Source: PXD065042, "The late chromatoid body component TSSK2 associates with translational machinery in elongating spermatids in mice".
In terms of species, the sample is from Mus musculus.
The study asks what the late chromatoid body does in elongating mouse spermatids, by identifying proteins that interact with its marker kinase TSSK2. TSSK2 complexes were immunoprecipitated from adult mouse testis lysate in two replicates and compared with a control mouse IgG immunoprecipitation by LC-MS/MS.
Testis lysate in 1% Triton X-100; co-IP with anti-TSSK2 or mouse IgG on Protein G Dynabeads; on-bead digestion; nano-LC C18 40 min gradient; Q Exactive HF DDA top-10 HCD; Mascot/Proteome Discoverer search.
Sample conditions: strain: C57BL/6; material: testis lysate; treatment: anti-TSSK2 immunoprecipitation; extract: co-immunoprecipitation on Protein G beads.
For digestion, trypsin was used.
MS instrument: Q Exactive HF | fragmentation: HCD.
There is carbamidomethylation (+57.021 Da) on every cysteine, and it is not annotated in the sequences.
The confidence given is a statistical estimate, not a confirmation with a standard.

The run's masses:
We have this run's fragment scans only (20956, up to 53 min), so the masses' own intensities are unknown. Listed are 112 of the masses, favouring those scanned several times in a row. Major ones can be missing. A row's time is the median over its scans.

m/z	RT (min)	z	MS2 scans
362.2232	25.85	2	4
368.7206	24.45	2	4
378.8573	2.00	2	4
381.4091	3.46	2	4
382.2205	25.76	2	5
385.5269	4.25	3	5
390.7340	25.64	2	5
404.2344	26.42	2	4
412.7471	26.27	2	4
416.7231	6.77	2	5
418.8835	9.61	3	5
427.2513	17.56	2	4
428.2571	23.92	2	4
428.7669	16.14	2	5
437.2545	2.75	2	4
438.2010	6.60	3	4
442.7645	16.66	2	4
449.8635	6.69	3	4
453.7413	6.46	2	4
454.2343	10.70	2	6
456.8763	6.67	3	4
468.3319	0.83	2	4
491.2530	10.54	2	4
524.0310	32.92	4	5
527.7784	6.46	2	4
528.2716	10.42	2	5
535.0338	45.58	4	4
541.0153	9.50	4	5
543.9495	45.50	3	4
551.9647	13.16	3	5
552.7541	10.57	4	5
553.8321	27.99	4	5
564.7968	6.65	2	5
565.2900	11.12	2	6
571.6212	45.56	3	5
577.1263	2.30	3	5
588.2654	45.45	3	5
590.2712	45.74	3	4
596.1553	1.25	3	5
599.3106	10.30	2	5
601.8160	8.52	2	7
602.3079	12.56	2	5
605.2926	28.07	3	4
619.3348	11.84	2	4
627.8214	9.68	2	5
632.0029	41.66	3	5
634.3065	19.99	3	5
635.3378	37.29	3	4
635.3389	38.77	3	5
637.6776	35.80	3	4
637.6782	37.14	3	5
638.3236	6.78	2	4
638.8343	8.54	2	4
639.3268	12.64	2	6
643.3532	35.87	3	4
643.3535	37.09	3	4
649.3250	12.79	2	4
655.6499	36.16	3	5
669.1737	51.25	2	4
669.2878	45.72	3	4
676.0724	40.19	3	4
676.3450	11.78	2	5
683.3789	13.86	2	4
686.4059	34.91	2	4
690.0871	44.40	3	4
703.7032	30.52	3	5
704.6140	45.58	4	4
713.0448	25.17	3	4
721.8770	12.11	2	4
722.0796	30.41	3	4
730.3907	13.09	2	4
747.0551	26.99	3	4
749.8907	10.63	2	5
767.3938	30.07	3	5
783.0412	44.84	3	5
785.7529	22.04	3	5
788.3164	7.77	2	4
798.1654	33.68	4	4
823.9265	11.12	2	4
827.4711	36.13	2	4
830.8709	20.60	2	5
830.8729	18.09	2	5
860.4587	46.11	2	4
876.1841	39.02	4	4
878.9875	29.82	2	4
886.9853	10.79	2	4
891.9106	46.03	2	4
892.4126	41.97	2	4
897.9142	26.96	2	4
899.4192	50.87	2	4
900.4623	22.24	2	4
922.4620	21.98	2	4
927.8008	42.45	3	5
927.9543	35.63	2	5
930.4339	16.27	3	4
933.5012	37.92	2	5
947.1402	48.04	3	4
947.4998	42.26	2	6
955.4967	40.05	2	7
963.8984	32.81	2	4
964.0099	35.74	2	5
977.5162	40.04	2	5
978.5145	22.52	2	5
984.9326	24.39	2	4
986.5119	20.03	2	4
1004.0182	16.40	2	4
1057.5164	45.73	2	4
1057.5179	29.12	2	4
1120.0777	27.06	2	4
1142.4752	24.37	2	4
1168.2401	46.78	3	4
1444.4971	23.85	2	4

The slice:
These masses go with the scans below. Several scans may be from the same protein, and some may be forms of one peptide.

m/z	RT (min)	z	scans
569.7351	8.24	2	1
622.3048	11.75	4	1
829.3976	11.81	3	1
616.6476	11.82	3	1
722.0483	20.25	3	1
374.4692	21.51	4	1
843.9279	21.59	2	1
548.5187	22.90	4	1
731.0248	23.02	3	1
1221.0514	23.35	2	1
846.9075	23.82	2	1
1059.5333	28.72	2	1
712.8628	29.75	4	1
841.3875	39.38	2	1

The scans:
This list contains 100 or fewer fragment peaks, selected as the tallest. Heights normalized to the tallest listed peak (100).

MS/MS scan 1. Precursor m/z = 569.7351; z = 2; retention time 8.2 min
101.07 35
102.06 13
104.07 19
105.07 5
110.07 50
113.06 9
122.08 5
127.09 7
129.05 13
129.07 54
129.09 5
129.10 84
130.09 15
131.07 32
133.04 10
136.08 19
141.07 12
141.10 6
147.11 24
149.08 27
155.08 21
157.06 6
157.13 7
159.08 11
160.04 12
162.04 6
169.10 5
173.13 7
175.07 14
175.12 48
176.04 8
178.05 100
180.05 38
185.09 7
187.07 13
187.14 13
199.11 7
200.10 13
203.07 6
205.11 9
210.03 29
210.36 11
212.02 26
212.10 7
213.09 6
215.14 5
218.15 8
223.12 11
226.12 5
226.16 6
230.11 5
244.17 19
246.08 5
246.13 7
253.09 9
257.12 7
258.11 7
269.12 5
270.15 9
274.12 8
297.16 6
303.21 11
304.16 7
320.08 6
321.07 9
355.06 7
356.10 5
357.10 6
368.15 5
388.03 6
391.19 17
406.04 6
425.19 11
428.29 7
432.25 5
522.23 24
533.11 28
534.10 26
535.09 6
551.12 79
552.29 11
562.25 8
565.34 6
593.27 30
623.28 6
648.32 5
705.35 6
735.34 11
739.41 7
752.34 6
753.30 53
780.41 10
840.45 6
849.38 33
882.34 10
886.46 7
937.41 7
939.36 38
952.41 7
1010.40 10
Labelled peaks:
175.12 y1 +R
304.16 y2 +E
391.19 y3 +S
522.23 y4 +M
593.27 y5 +A
753.30 y6 +C
882.34 y7 +E
939.36 y8 +G
1010.40 y9 +A
129.07 b2 +GA
200.10 b3 +A
257.12 b4 +G
368.15 b5-H2O
101.07 a2
258.11 internal AGE
102.06 immonium E
133.04 immonium C(cam)
Match: GAAGECAMSER
Estimated probability: 99%
From: BTB/POZ domain-containing protein KCTD3 (Kctd3, Q8BFX3)

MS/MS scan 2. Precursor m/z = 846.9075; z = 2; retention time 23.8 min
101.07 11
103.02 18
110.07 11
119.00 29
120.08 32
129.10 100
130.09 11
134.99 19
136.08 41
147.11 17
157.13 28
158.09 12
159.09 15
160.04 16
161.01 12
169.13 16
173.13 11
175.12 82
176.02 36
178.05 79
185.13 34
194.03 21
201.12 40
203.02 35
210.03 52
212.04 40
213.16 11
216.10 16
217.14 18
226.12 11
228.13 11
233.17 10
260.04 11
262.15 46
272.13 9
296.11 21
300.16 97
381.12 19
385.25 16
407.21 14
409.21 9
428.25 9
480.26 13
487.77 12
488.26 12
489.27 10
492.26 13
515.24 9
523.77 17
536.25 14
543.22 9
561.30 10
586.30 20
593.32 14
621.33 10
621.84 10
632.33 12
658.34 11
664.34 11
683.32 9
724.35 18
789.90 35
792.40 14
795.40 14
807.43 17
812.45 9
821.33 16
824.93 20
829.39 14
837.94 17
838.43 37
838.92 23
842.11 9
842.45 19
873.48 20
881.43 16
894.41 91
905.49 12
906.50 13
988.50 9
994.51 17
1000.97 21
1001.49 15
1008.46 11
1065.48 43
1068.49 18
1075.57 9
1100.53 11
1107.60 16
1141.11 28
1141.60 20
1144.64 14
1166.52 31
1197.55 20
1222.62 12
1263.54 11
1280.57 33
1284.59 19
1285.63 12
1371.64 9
Labelled peaks:
175.12 y1 +R
407.21 y3 +TM
536.25 y4 +E
683.32 y5 +F
894.41 y7 +PN
1008.46 y8 +N
1065.48 y9 +G
1166.52 y10 +T
1280.57 y11 +N
185.13 b2 +AL
300.16 b3 +D
158.09 y1-NH3
1263.54 y11-NH3
157.13 a2
120.08 immonium F
Match: ALDINTGNPNFETMR
Estimated probability: 99%
From: Kinesin-like protein KIF2B (Kif2b, Q8C0N1)
Further peaks fit a co-eluting peptide: VTNRDIICQIAYAR, charge 2, m/z 846.95; its peaks: b2 201.12, y4 480.26, b5 586.30, y7 881.43, y8 994.51, y9 1107.60, y10 1222.62

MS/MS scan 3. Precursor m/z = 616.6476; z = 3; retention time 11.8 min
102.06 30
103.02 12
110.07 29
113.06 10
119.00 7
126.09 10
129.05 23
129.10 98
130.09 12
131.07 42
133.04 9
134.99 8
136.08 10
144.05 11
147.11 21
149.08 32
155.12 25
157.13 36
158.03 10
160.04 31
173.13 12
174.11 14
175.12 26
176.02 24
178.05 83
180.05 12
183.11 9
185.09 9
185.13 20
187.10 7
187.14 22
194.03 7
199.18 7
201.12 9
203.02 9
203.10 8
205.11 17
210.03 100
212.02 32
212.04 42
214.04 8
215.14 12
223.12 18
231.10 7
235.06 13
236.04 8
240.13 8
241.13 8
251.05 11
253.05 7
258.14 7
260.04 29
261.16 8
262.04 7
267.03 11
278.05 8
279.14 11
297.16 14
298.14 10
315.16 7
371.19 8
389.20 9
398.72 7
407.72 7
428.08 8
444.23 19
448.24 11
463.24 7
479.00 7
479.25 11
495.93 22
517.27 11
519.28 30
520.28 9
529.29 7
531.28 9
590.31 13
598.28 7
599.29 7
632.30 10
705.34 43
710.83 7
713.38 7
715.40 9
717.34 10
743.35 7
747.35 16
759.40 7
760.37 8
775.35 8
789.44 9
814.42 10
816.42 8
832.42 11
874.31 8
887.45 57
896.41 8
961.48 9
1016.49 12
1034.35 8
Labelled peaks: none
Match: no confident match

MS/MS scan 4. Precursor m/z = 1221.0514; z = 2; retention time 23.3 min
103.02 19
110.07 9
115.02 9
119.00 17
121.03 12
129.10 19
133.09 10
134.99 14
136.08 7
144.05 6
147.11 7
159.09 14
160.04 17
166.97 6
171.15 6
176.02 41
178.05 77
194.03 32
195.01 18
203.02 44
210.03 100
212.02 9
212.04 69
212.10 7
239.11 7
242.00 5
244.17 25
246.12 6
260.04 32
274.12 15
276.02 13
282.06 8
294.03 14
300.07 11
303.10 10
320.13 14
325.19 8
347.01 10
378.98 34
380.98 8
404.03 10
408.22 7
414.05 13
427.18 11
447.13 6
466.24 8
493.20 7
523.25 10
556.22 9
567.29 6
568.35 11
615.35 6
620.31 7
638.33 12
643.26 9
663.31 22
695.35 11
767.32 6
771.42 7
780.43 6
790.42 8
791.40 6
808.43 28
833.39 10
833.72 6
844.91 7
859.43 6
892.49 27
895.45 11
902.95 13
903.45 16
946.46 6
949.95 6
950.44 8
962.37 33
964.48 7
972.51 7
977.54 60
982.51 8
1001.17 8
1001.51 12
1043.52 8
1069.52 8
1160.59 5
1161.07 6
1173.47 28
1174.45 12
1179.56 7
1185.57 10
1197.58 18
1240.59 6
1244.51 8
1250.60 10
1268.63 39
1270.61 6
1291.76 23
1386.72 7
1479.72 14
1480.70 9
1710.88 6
Labelled peaks:
320.13 y2 +WD
962.37 y8
1173.47 y10 +PN
1244.51 y11 +A
239.11 b2 +HT
466.24 b4 +LN
567.29 b5 +T
638.33 b6 +A
695.35 b7 +G
808.43 b8 +I
895.45 b9 +S
1069.52 b11 +SS
1197.58 b12 +Q
1268.63 b13 +A
1479.72 b15 +PN
620.31 b6-H2O
790.42 b8-H2O
791.40 b8-NH3
964.48 b10-H2O
1179.56 b12-H2O
1250.60 b13-H2O
408.22 internal PNPV
427.18 internal PVDD
523.25 internal PNPVD
556.22 internal PVDDE
643.26 internal PVDDES
110.07 immonium H
159.09 immonium W
Match: HTLNTAGISSSQAPNPVDDESWD
Estimated probability: 99%
From: ATP-dependent RNA helicase DDX4 (Ddx4, Q61496)

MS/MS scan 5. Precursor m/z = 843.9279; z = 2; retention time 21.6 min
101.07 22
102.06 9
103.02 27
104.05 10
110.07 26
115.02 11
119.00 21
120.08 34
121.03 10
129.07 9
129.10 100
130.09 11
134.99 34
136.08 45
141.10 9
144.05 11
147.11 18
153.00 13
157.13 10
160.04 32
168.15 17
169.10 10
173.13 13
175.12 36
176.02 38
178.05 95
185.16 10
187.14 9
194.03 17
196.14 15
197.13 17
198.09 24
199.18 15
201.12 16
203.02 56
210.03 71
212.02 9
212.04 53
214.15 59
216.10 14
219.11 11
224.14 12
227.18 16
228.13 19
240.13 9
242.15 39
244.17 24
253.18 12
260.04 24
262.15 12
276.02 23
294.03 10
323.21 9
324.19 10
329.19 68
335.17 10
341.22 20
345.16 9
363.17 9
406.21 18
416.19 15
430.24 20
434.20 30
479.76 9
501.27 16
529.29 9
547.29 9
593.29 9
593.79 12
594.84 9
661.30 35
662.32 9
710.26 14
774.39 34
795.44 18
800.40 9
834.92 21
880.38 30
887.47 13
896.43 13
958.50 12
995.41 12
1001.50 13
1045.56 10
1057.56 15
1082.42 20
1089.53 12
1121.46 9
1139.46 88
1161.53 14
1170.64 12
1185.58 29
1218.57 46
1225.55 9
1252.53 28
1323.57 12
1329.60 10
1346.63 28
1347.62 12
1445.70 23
Labelled peaks:
175.12 y1 +R
329.19 y3 +PG
430.24 y4 +T
501.27 y5 +A
661.30 y6 +C
774.39 y7 +L
887.47 y8 +I
1001.50 y9 +N
1161.53 y10 +C
1218.57 y11 +G
1346.63 y12 +Q
1445.70 y13 +V
242.15 b2 +QI
341.22 b3 +V
1329.60 y12-NH3
224.14 b2-H2O
323.21 b3-H2O
324.19 b3-NH3
896.43 b8-NH3
101.07 a1
214.15 a2
834.92 precursor-H2O++
345.16 internal LCA
Match: QIVQGCNILCATPGR
Estimated probability: 99%
From: ATP-dependent RNA helicase DDX4 (Ddx4, Q61496)
Further peaks fit a co-eluting peptide: GSAFAIGSDGLCCQSR, charge 2, m/z 843.38; its peaks: b3 216.10, y2 262.15, b4 363.17, b5 434.20, b6 547.29, y7 880.38, y10 1139.46, y11 1252.53, y12 1323.57

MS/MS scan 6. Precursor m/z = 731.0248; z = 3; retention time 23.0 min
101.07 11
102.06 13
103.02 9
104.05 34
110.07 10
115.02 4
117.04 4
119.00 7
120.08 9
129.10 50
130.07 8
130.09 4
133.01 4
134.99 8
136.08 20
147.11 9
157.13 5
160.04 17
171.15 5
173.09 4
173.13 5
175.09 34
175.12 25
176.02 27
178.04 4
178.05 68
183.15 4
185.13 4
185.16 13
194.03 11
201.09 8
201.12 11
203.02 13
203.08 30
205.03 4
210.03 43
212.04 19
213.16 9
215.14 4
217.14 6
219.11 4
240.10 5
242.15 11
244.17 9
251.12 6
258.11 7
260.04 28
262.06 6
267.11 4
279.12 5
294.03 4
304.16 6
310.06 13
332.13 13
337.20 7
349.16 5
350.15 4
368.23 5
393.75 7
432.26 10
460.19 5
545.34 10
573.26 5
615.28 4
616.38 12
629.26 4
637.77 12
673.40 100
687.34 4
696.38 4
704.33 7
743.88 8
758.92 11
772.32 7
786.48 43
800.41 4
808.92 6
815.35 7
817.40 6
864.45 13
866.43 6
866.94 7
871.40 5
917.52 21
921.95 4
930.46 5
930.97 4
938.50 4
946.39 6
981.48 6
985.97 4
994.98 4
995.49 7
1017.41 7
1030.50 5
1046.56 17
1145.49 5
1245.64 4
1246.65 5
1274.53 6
Labelled peaks:
175.12 y1 +R
304.16 y2 +E
432.26 y3 +K
545.34 y4 +L
616.38 y5 +A
673.40 y6 +G
337.20 y6++
786.48 y7 +I
393.75 y7++
917.52 y8 +M
1046.56 y9 +E
808.92 y14++
866.43 y15++ +D
994.98 y17++ +EQ
1030.50 y18++ +A
687.34 y18+++
203.08 b2 +MA
332.13 b3 +E
460.19 b4 +Q
946.39 b8
1145.49 b10 +AQ
1274.53 b11 +E
637.77 b11++
800.41 y14-NH3++
921.95 y16-NH3++
985.97 y17-H2O++
629.26 b11-NH3++
815.35 b15-NH3++
871.40 b16-H2O++
175.09 a2
157.13 internal AL-CO
173.09 internal AE-CO
185.13 internal AL
201.09 internal AE
240.10 internal EQ-H2O
242.15 internal IGA
258.11 internal EQ
101.07 immonium Q
102.06 immonium E
104.05 immonium M
866.94 y15++ iso1
995.49 y17++ iso1
Match: MAEQDNKEAQEMIGALKER
Estimated probability: 99%
From: Cytospin-A (Specc1l, Q2KN98)

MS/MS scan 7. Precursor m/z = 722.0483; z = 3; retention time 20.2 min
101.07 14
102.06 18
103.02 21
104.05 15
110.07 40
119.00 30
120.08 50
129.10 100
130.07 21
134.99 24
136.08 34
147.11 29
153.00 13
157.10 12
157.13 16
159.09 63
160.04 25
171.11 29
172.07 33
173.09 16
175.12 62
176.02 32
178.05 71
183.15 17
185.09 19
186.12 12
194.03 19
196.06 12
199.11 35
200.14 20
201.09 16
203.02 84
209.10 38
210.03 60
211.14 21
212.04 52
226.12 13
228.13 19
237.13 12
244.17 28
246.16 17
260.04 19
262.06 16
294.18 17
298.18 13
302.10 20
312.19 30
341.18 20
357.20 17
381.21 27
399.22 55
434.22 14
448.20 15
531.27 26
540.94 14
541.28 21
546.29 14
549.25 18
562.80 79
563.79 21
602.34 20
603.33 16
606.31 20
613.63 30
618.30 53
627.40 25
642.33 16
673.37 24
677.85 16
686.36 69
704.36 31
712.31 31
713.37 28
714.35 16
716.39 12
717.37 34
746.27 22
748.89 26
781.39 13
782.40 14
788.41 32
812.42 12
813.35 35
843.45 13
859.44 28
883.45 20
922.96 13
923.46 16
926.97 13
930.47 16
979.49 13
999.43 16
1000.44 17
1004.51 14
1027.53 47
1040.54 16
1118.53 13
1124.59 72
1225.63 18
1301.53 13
Labelled peaks:
175.12 y1 +R
434.22 y3 +MQ
531.27 y4 +P
618.30 y5 +S
717.37 y6 +V
788.41 y7 +A
859.44 y8 +A
930.47 y9 +A
1027.53 y10 +P
1124.59 y11 +P
562.80 y11++
1225.63 y12 +T
883.45 y17++
926.97 y18++ +S
199.11 b2 +TP
312.19 b3 +L
399.22 b4 +S
1040.54 b10
209.10 y3-NH3++
782.40 y15-H2O++
294.18 b3-H2O
381.21 b4-H2O
922.96 b19-NH3++
171.11 a2
298.18 internal PLS
357.20 internal PMK
541.28 internal PSPMK
642.33 internal PSPMKT
101.07 immonium Q
104.05 immonium M
923.46 b19-NH3++ iso1
Match: TPLSPSPMKTPPAAAVSPMQR
Estimated probability: 99%
From: Cytospin-A (Specc1l, Q2KN98)

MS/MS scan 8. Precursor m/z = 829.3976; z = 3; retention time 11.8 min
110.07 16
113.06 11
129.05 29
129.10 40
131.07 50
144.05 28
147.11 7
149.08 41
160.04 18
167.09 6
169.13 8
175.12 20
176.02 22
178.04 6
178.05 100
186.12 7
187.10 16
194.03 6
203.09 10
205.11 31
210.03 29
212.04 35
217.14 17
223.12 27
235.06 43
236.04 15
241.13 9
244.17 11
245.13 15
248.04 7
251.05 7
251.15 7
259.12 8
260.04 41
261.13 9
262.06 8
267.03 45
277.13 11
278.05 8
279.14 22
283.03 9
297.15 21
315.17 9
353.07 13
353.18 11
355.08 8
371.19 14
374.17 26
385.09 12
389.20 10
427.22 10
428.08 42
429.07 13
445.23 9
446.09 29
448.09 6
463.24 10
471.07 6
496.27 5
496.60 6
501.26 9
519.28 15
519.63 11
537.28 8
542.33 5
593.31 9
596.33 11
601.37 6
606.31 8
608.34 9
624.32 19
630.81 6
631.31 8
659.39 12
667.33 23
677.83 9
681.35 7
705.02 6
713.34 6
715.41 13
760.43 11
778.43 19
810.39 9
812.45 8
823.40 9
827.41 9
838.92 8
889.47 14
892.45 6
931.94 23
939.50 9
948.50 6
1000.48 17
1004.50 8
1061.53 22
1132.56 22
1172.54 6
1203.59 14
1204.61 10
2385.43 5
Labelled peaks:
175.12 y1 +R
659.39 y6
760.43 y7 +T
889.47 y8 +E
445.23 y8++
1004.50 y9 +D
1061.53 y10 +G
1132.56 y11 +A
1203.59 y12 +A
838.92 y18++
931.94 y20++ +GE
1000.48 y21++ +H
705.02 y22+++ +L
245.13 b2 +LM
374.17 b3 +E
624.32 b5 +LH
681.35 b6 +G
810.39 b7 +E
677.83 b14++
713.34 b15++ +A
593.31 y12-H2O++
606.31 b5-H2O
217.14 a2
596.33 a5
823.40 precursor-H2O+++
110.07 immonium H
Match: LMELHGEGGSSGKAAGDETGAKVER
Estimated probability: 90%
From: Small ribosomal subunit protein eS1 (Rps3a, P97351)

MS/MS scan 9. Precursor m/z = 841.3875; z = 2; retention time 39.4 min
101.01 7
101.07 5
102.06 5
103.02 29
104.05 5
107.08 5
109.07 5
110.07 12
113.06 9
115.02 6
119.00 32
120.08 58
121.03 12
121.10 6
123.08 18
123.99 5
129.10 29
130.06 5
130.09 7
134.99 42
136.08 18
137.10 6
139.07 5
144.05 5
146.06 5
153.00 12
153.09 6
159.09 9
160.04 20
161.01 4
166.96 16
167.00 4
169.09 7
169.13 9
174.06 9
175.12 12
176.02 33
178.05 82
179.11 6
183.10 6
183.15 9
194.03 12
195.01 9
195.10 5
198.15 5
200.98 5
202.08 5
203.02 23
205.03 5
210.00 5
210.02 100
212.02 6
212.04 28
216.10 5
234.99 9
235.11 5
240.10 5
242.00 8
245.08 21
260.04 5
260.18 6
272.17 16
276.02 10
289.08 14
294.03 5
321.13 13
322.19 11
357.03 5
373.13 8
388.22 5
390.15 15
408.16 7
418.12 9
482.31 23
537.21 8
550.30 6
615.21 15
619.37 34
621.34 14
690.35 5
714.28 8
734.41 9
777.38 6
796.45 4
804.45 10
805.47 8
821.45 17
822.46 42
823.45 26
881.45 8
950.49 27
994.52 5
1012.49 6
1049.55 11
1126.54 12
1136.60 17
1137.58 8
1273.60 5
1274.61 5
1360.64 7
Labelled peaks:
175.12 y1 +R
322.19 y2 +F
550.30 y4 +EV
621.34 y5 +A
734.41 y6 +I
821.45 y7 +S
950.49 y8 +E
1049.55 y9 +V
1136.60 y10 +S
174.06 b1 +[+42.0106]-M
289.08 b2 +D
418.12 b3 +E
615.21 b5-H2O
714.28 b6-H2O
146.06 a1
101.07 immonium Q
102.06 immonium E
104.05 immonium M
120.08 immonium F
Match: [+42.0106]-MDEQSVESIAEVFR
Estimated probability: 90%
From: E3 ubiquitin-protein ligase TRIM37 (Trim37, Q6PCX9)

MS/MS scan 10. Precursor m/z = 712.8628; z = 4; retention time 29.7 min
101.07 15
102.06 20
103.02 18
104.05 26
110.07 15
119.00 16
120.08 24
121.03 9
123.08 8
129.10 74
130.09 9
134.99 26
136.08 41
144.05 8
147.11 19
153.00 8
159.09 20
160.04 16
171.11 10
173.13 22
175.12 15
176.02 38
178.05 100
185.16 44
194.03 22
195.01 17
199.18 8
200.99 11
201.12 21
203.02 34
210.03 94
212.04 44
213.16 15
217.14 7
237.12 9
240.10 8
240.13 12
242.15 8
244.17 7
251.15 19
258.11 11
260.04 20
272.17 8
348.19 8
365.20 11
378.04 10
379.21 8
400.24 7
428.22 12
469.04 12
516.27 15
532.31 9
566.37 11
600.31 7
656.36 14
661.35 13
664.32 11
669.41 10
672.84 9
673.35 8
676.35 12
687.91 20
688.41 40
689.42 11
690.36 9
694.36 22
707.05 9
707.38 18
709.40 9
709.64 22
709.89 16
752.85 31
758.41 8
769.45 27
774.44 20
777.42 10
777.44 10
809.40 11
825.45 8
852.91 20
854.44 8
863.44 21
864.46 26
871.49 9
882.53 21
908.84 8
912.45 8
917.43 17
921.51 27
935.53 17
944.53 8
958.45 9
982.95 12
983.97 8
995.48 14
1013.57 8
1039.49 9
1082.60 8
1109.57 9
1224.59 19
Labelled peaks:
175.12 y1 +R
379.21 y3 +FG
516.27 y4 +H
758.41 y6 +LE
672.84 y11++
752.85 y12++ +C
809.40 y13++ +L
852.91 y14++ +S
917.43 y15++ +E
982.95 y16++ +M
1039.49 y17++ +L
171.11 b2 +LG
656.36 b6
769.45 b7 +I
882.53 b8 +L
1013.57 b9 +M
664.32 y11-NH3++
101.07 immonium Q
102.06 immonium E
104.05 immonium M
110.07 immonium H
120.08 immonium F
Match: LGEEKVILMESLCQQSDKLEHFGR as its M+2 isotope
Estimated probability: 99%
From: Cytospin-A (Specc1l, Q2KN98)

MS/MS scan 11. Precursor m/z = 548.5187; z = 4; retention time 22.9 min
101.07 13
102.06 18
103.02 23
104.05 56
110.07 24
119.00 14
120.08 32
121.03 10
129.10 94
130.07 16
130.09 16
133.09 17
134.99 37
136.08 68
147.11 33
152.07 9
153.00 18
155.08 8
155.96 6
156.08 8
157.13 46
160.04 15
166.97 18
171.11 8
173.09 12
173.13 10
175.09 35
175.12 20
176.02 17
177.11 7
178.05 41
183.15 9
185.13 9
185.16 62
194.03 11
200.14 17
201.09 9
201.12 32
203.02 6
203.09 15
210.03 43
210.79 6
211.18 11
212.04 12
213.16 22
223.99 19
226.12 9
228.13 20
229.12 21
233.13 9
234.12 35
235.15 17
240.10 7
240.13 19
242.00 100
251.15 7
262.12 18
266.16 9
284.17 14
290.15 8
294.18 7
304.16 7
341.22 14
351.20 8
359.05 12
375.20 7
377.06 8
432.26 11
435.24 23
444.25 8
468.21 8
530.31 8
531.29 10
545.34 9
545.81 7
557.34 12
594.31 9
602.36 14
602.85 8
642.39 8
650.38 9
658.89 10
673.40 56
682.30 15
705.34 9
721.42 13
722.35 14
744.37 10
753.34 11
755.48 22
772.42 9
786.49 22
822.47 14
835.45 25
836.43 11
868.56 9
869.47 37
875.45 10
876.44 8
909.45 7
The same neutral mass as scan 6, at another charge and at about the same time. The peaks in common include scan 6's b2, y1, y2, y3, y4, y6 and y7.
Labelled peaks:
175.12 y1 +R
304.16 y2 +E
432.26 y3 +K
545.34 y4 +L
673.40 y6 +GA
786.49 y7 +I
203.09 b2 +MA
175.09 a2
101.07 immonium Q
102.06 immonium E
104.05 immonium M
Match: MAEQDNKEAQEMIGALKER
Estimated probability: 90%
From: Cytospin-A (Specc1l, Q2KN98)

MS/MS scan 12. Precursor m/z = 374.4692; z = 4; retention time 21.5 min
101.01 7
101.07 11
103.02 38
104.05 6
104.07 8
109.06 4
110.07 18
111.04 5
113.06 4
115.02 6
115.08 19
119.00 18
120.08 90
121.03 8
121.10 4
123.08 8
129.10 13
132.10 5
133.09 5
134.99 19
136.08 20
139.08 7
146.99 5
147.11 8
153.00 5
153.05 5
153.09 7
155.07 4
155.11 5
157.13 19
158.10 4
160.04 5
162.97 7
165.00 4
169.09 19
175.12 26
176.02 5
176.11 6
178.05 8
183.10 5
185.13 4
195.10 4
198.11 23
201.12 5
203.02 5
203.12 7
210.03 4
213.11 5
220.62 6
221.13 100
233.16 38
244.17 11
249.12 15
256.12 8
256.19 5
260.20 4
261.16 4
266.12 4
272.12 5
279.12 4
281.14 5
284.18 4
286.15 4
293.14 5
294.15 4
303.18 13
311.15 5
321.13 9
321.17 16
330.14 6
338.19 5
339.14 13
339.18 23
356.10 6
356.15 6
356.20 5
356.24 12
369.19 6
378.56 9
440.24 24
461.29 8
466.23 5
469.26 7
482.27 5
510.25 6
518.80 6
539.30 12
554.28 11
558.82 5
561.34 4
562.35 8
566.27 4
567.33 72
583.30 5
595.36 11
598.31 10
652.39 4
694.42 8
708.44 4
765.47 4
Labelled peaks:
175.12 y1 +R
303.18 y2 +Q
440.24 y3 +H
220.62 y3++
539.30 y4 +V
652.39 y5 +I
765.47 y6 +L
461.29 y7++ +R
518.80 y8++ +D
567.33 y9++ +P
378.56 y9+++
249.12 b2 +TF
286.15 y2-NH3
558.82 y9-NH3++
221.13 a2
369.19 internal PDR
482.27 internal LPDR
595.36 internal PDRLI
694.42 internal PDRLIV
101.07 immonium Q
110.07 immonium H
120.08 immonium F
Match: TFLPDRLIVHQR
Estimated probability: 95%
Other contenders: TFLPDRLLVHQR, 5%
From: RIKEN cDNA 1700034E13 gene (1700034E13Rik, Q9D2T6)

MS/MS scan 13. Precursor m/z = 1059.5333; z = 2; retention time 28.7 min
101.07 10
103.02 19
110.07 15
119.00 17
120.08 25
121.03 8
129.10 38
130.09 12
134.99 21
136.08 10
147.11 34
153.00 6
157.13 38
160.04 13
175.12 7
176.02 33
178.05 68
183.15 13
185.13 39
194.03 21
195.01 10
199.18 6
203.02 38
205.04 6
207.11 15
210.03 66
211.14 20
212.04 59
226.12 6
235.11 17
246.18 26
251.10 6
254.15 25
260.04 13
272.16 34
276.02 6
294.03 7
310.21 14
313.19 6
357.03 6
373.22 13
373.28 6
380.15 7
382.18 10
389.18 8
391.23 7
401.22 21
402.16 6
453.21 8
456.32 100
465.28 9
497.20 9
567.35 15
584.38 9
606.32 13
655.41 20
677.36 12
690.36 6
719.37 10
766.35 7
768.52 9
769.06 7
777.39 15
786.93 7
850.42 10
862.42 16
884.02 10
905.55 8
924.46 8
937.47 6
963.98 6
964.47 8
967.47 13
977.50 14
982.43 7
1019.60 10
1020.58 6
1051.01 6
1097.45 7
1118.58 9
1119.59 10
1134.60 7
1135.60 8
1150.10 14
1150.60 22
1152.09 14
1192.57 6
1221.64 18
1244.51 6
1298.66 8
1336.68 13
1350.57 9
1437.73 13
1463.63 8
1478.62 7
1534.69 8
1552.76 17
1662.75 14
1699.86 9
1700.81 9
Labelled peaks:
147.11 y1 +K
246.18 y2 +V
456.32 y4 +PL
584.38 y5 +Q
655.41 y6 +A
905.55 y8 +HL
1019.60 y9 +N
1221.64 y11 +SD
1336.68 y12 +D
1437.73 y13 +T
719.37 y13++
1552.76 y14 +D
850.42 y15++ +F
967.47 y17++ +SF
185.13 b2 +AI
272.16 b3 +S
1350.57 b12
1463.63 b13 +L
1534.69 b14 +A
1662.75 b15 +Q
129.10 y1-H2O
130.09 y1-NH3
567.35 y5-NH3
254.15 b3-H2O
401.22 b4-H2O
157.13 a2
1051.01 precursor-NH3++
310.21 internal PLV
313.19 internal LAQ
382.18 internal SFF
497.20 internal SFFD
101.07 immonium Q
110.07 immonium H
120.08 immonium F
Match: AISFFDTDSDNHLAQPLVK
Estimated probability: 99%
From: ATP-dependent RNA helicase DDX4 (Ddx4, Q61496)

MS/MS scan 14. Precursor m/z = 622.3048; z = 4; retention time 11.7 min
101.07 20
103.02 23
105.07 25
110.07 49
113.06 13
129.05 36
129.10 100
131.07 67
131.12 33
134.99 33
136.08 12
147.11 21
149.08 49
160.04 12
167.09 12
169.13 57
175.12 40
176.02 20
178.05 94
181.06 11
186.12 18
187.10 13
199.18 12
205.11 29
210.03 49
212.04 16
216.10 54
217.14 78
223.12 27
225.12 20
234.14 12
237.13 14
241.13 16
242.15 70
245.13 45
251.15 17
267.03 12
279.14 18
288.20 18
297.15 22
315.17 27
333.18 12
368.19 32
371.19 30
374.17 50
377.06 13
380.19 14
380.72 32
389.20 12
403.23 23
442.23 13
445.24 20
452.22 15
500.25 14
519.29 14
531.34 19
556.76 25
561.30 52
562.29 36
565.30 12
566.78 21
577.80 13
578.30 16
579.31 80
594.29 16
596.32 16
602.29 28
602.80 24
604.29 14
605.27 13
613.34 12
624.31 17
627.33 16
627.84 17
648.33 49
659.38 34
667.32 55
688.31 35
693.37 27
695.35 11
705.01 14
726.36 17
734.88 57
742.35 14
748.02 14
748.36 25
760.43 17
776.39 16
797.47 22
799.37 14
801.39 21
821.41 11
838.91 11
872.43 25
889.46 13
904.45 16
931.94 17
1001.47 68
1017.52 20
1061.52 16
Same neutral mass as scan 8, in a different charge state and at about the same time. The peaks in common include that scan's y6, y7, y8, y8++, y10, y18++, y20++ and y22+++.
Labelled peaks:
175.12 y1 +R
403.23 y3 +VE
659.38 y6 +GAK
760.43 y7 +T
380.72 y7++
889.46 y8 +E
445.24 y8++
1061.52 y10 +GD
566.78 y11++ +A
838.91 y18++
931.94 y20++ +GE
667.32 y21+++ +H
705.01 y22+++ +L
748.02 y23+++ +E
245.13 b2 +LM
374.17 b3 +E
624.31 b5 +LH
452.22 b14+++
799.37 b17++ +AGD
801.39 y17-H2O++
217.14 a2
596.32 a5
380.19 internal ELH
110.07 immonium H
748.36 y23+++ iso1
Match: LMELHGEGGSSGKAAGDETGAKVER
Estimated probability: 99%
From: Small ribosomal subunit protein eS1 (Rps3a, P97351)

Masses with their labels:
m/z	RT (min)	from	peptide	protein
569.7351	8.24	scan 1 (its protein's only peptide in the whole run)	GAAGECAMSER	Kctd3 (rests on one peptide)
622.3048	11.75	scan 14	LMELHGEGGSSGKAAGDETGAKVER	Rps3a
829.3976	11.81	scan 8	LMELHGEGGSSGKAAGDETGAKVER	Rps3a
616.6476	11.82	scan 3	no label	-
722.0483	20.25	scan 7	TPLSPSPMKTPPAAAVSPMQR	Specc1l
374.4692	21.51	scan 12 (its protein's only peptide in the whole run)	TFLPDRLIVHQR	RIKEN cDNA 1700034E13 gene (Q9D2T6) (rests on one peptide)
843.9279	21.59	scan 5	QIVQGCNILCATPGR	Ddx4
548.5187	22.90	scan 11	MAEQDNKEAQEMIGALKER	Specc1l
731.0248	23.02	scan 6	MAEQDNKEAQEMIGALKER	Specc1l
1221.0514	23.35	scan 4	HTLNTAGISSSQAPNPVDDESWD	Ddx4
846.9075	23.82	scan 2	ALDINTGNPNFETMR	Kif2b
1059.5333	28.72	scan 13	AISFFDTDSDNHLAQPLVK	Ddx4
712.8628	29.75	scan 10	LGEEKVILMESLCQQSDKLEHFGR as its M+2 isotope	Specc1l
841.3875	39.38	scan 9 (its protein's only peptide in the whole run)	[+42.0106]-MDEQSVESIAEVFR	Trim37 (rests on one peptide)

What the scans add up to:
- Scans 4, 5 and 13: 3 peptides of ATP-dependent RNA helicase DDX4 (Ddx4, Q61496). These scans cover residues 384-398, 613-631 and 680-702 of its 702 residues.
- Scans 6, 7, 10 and 11: 3 peptides of Cytospin-A (Specc1l, Q2KN98). These scans cover residues 439-462, 523-541 and 866-886 of its 1118 residues.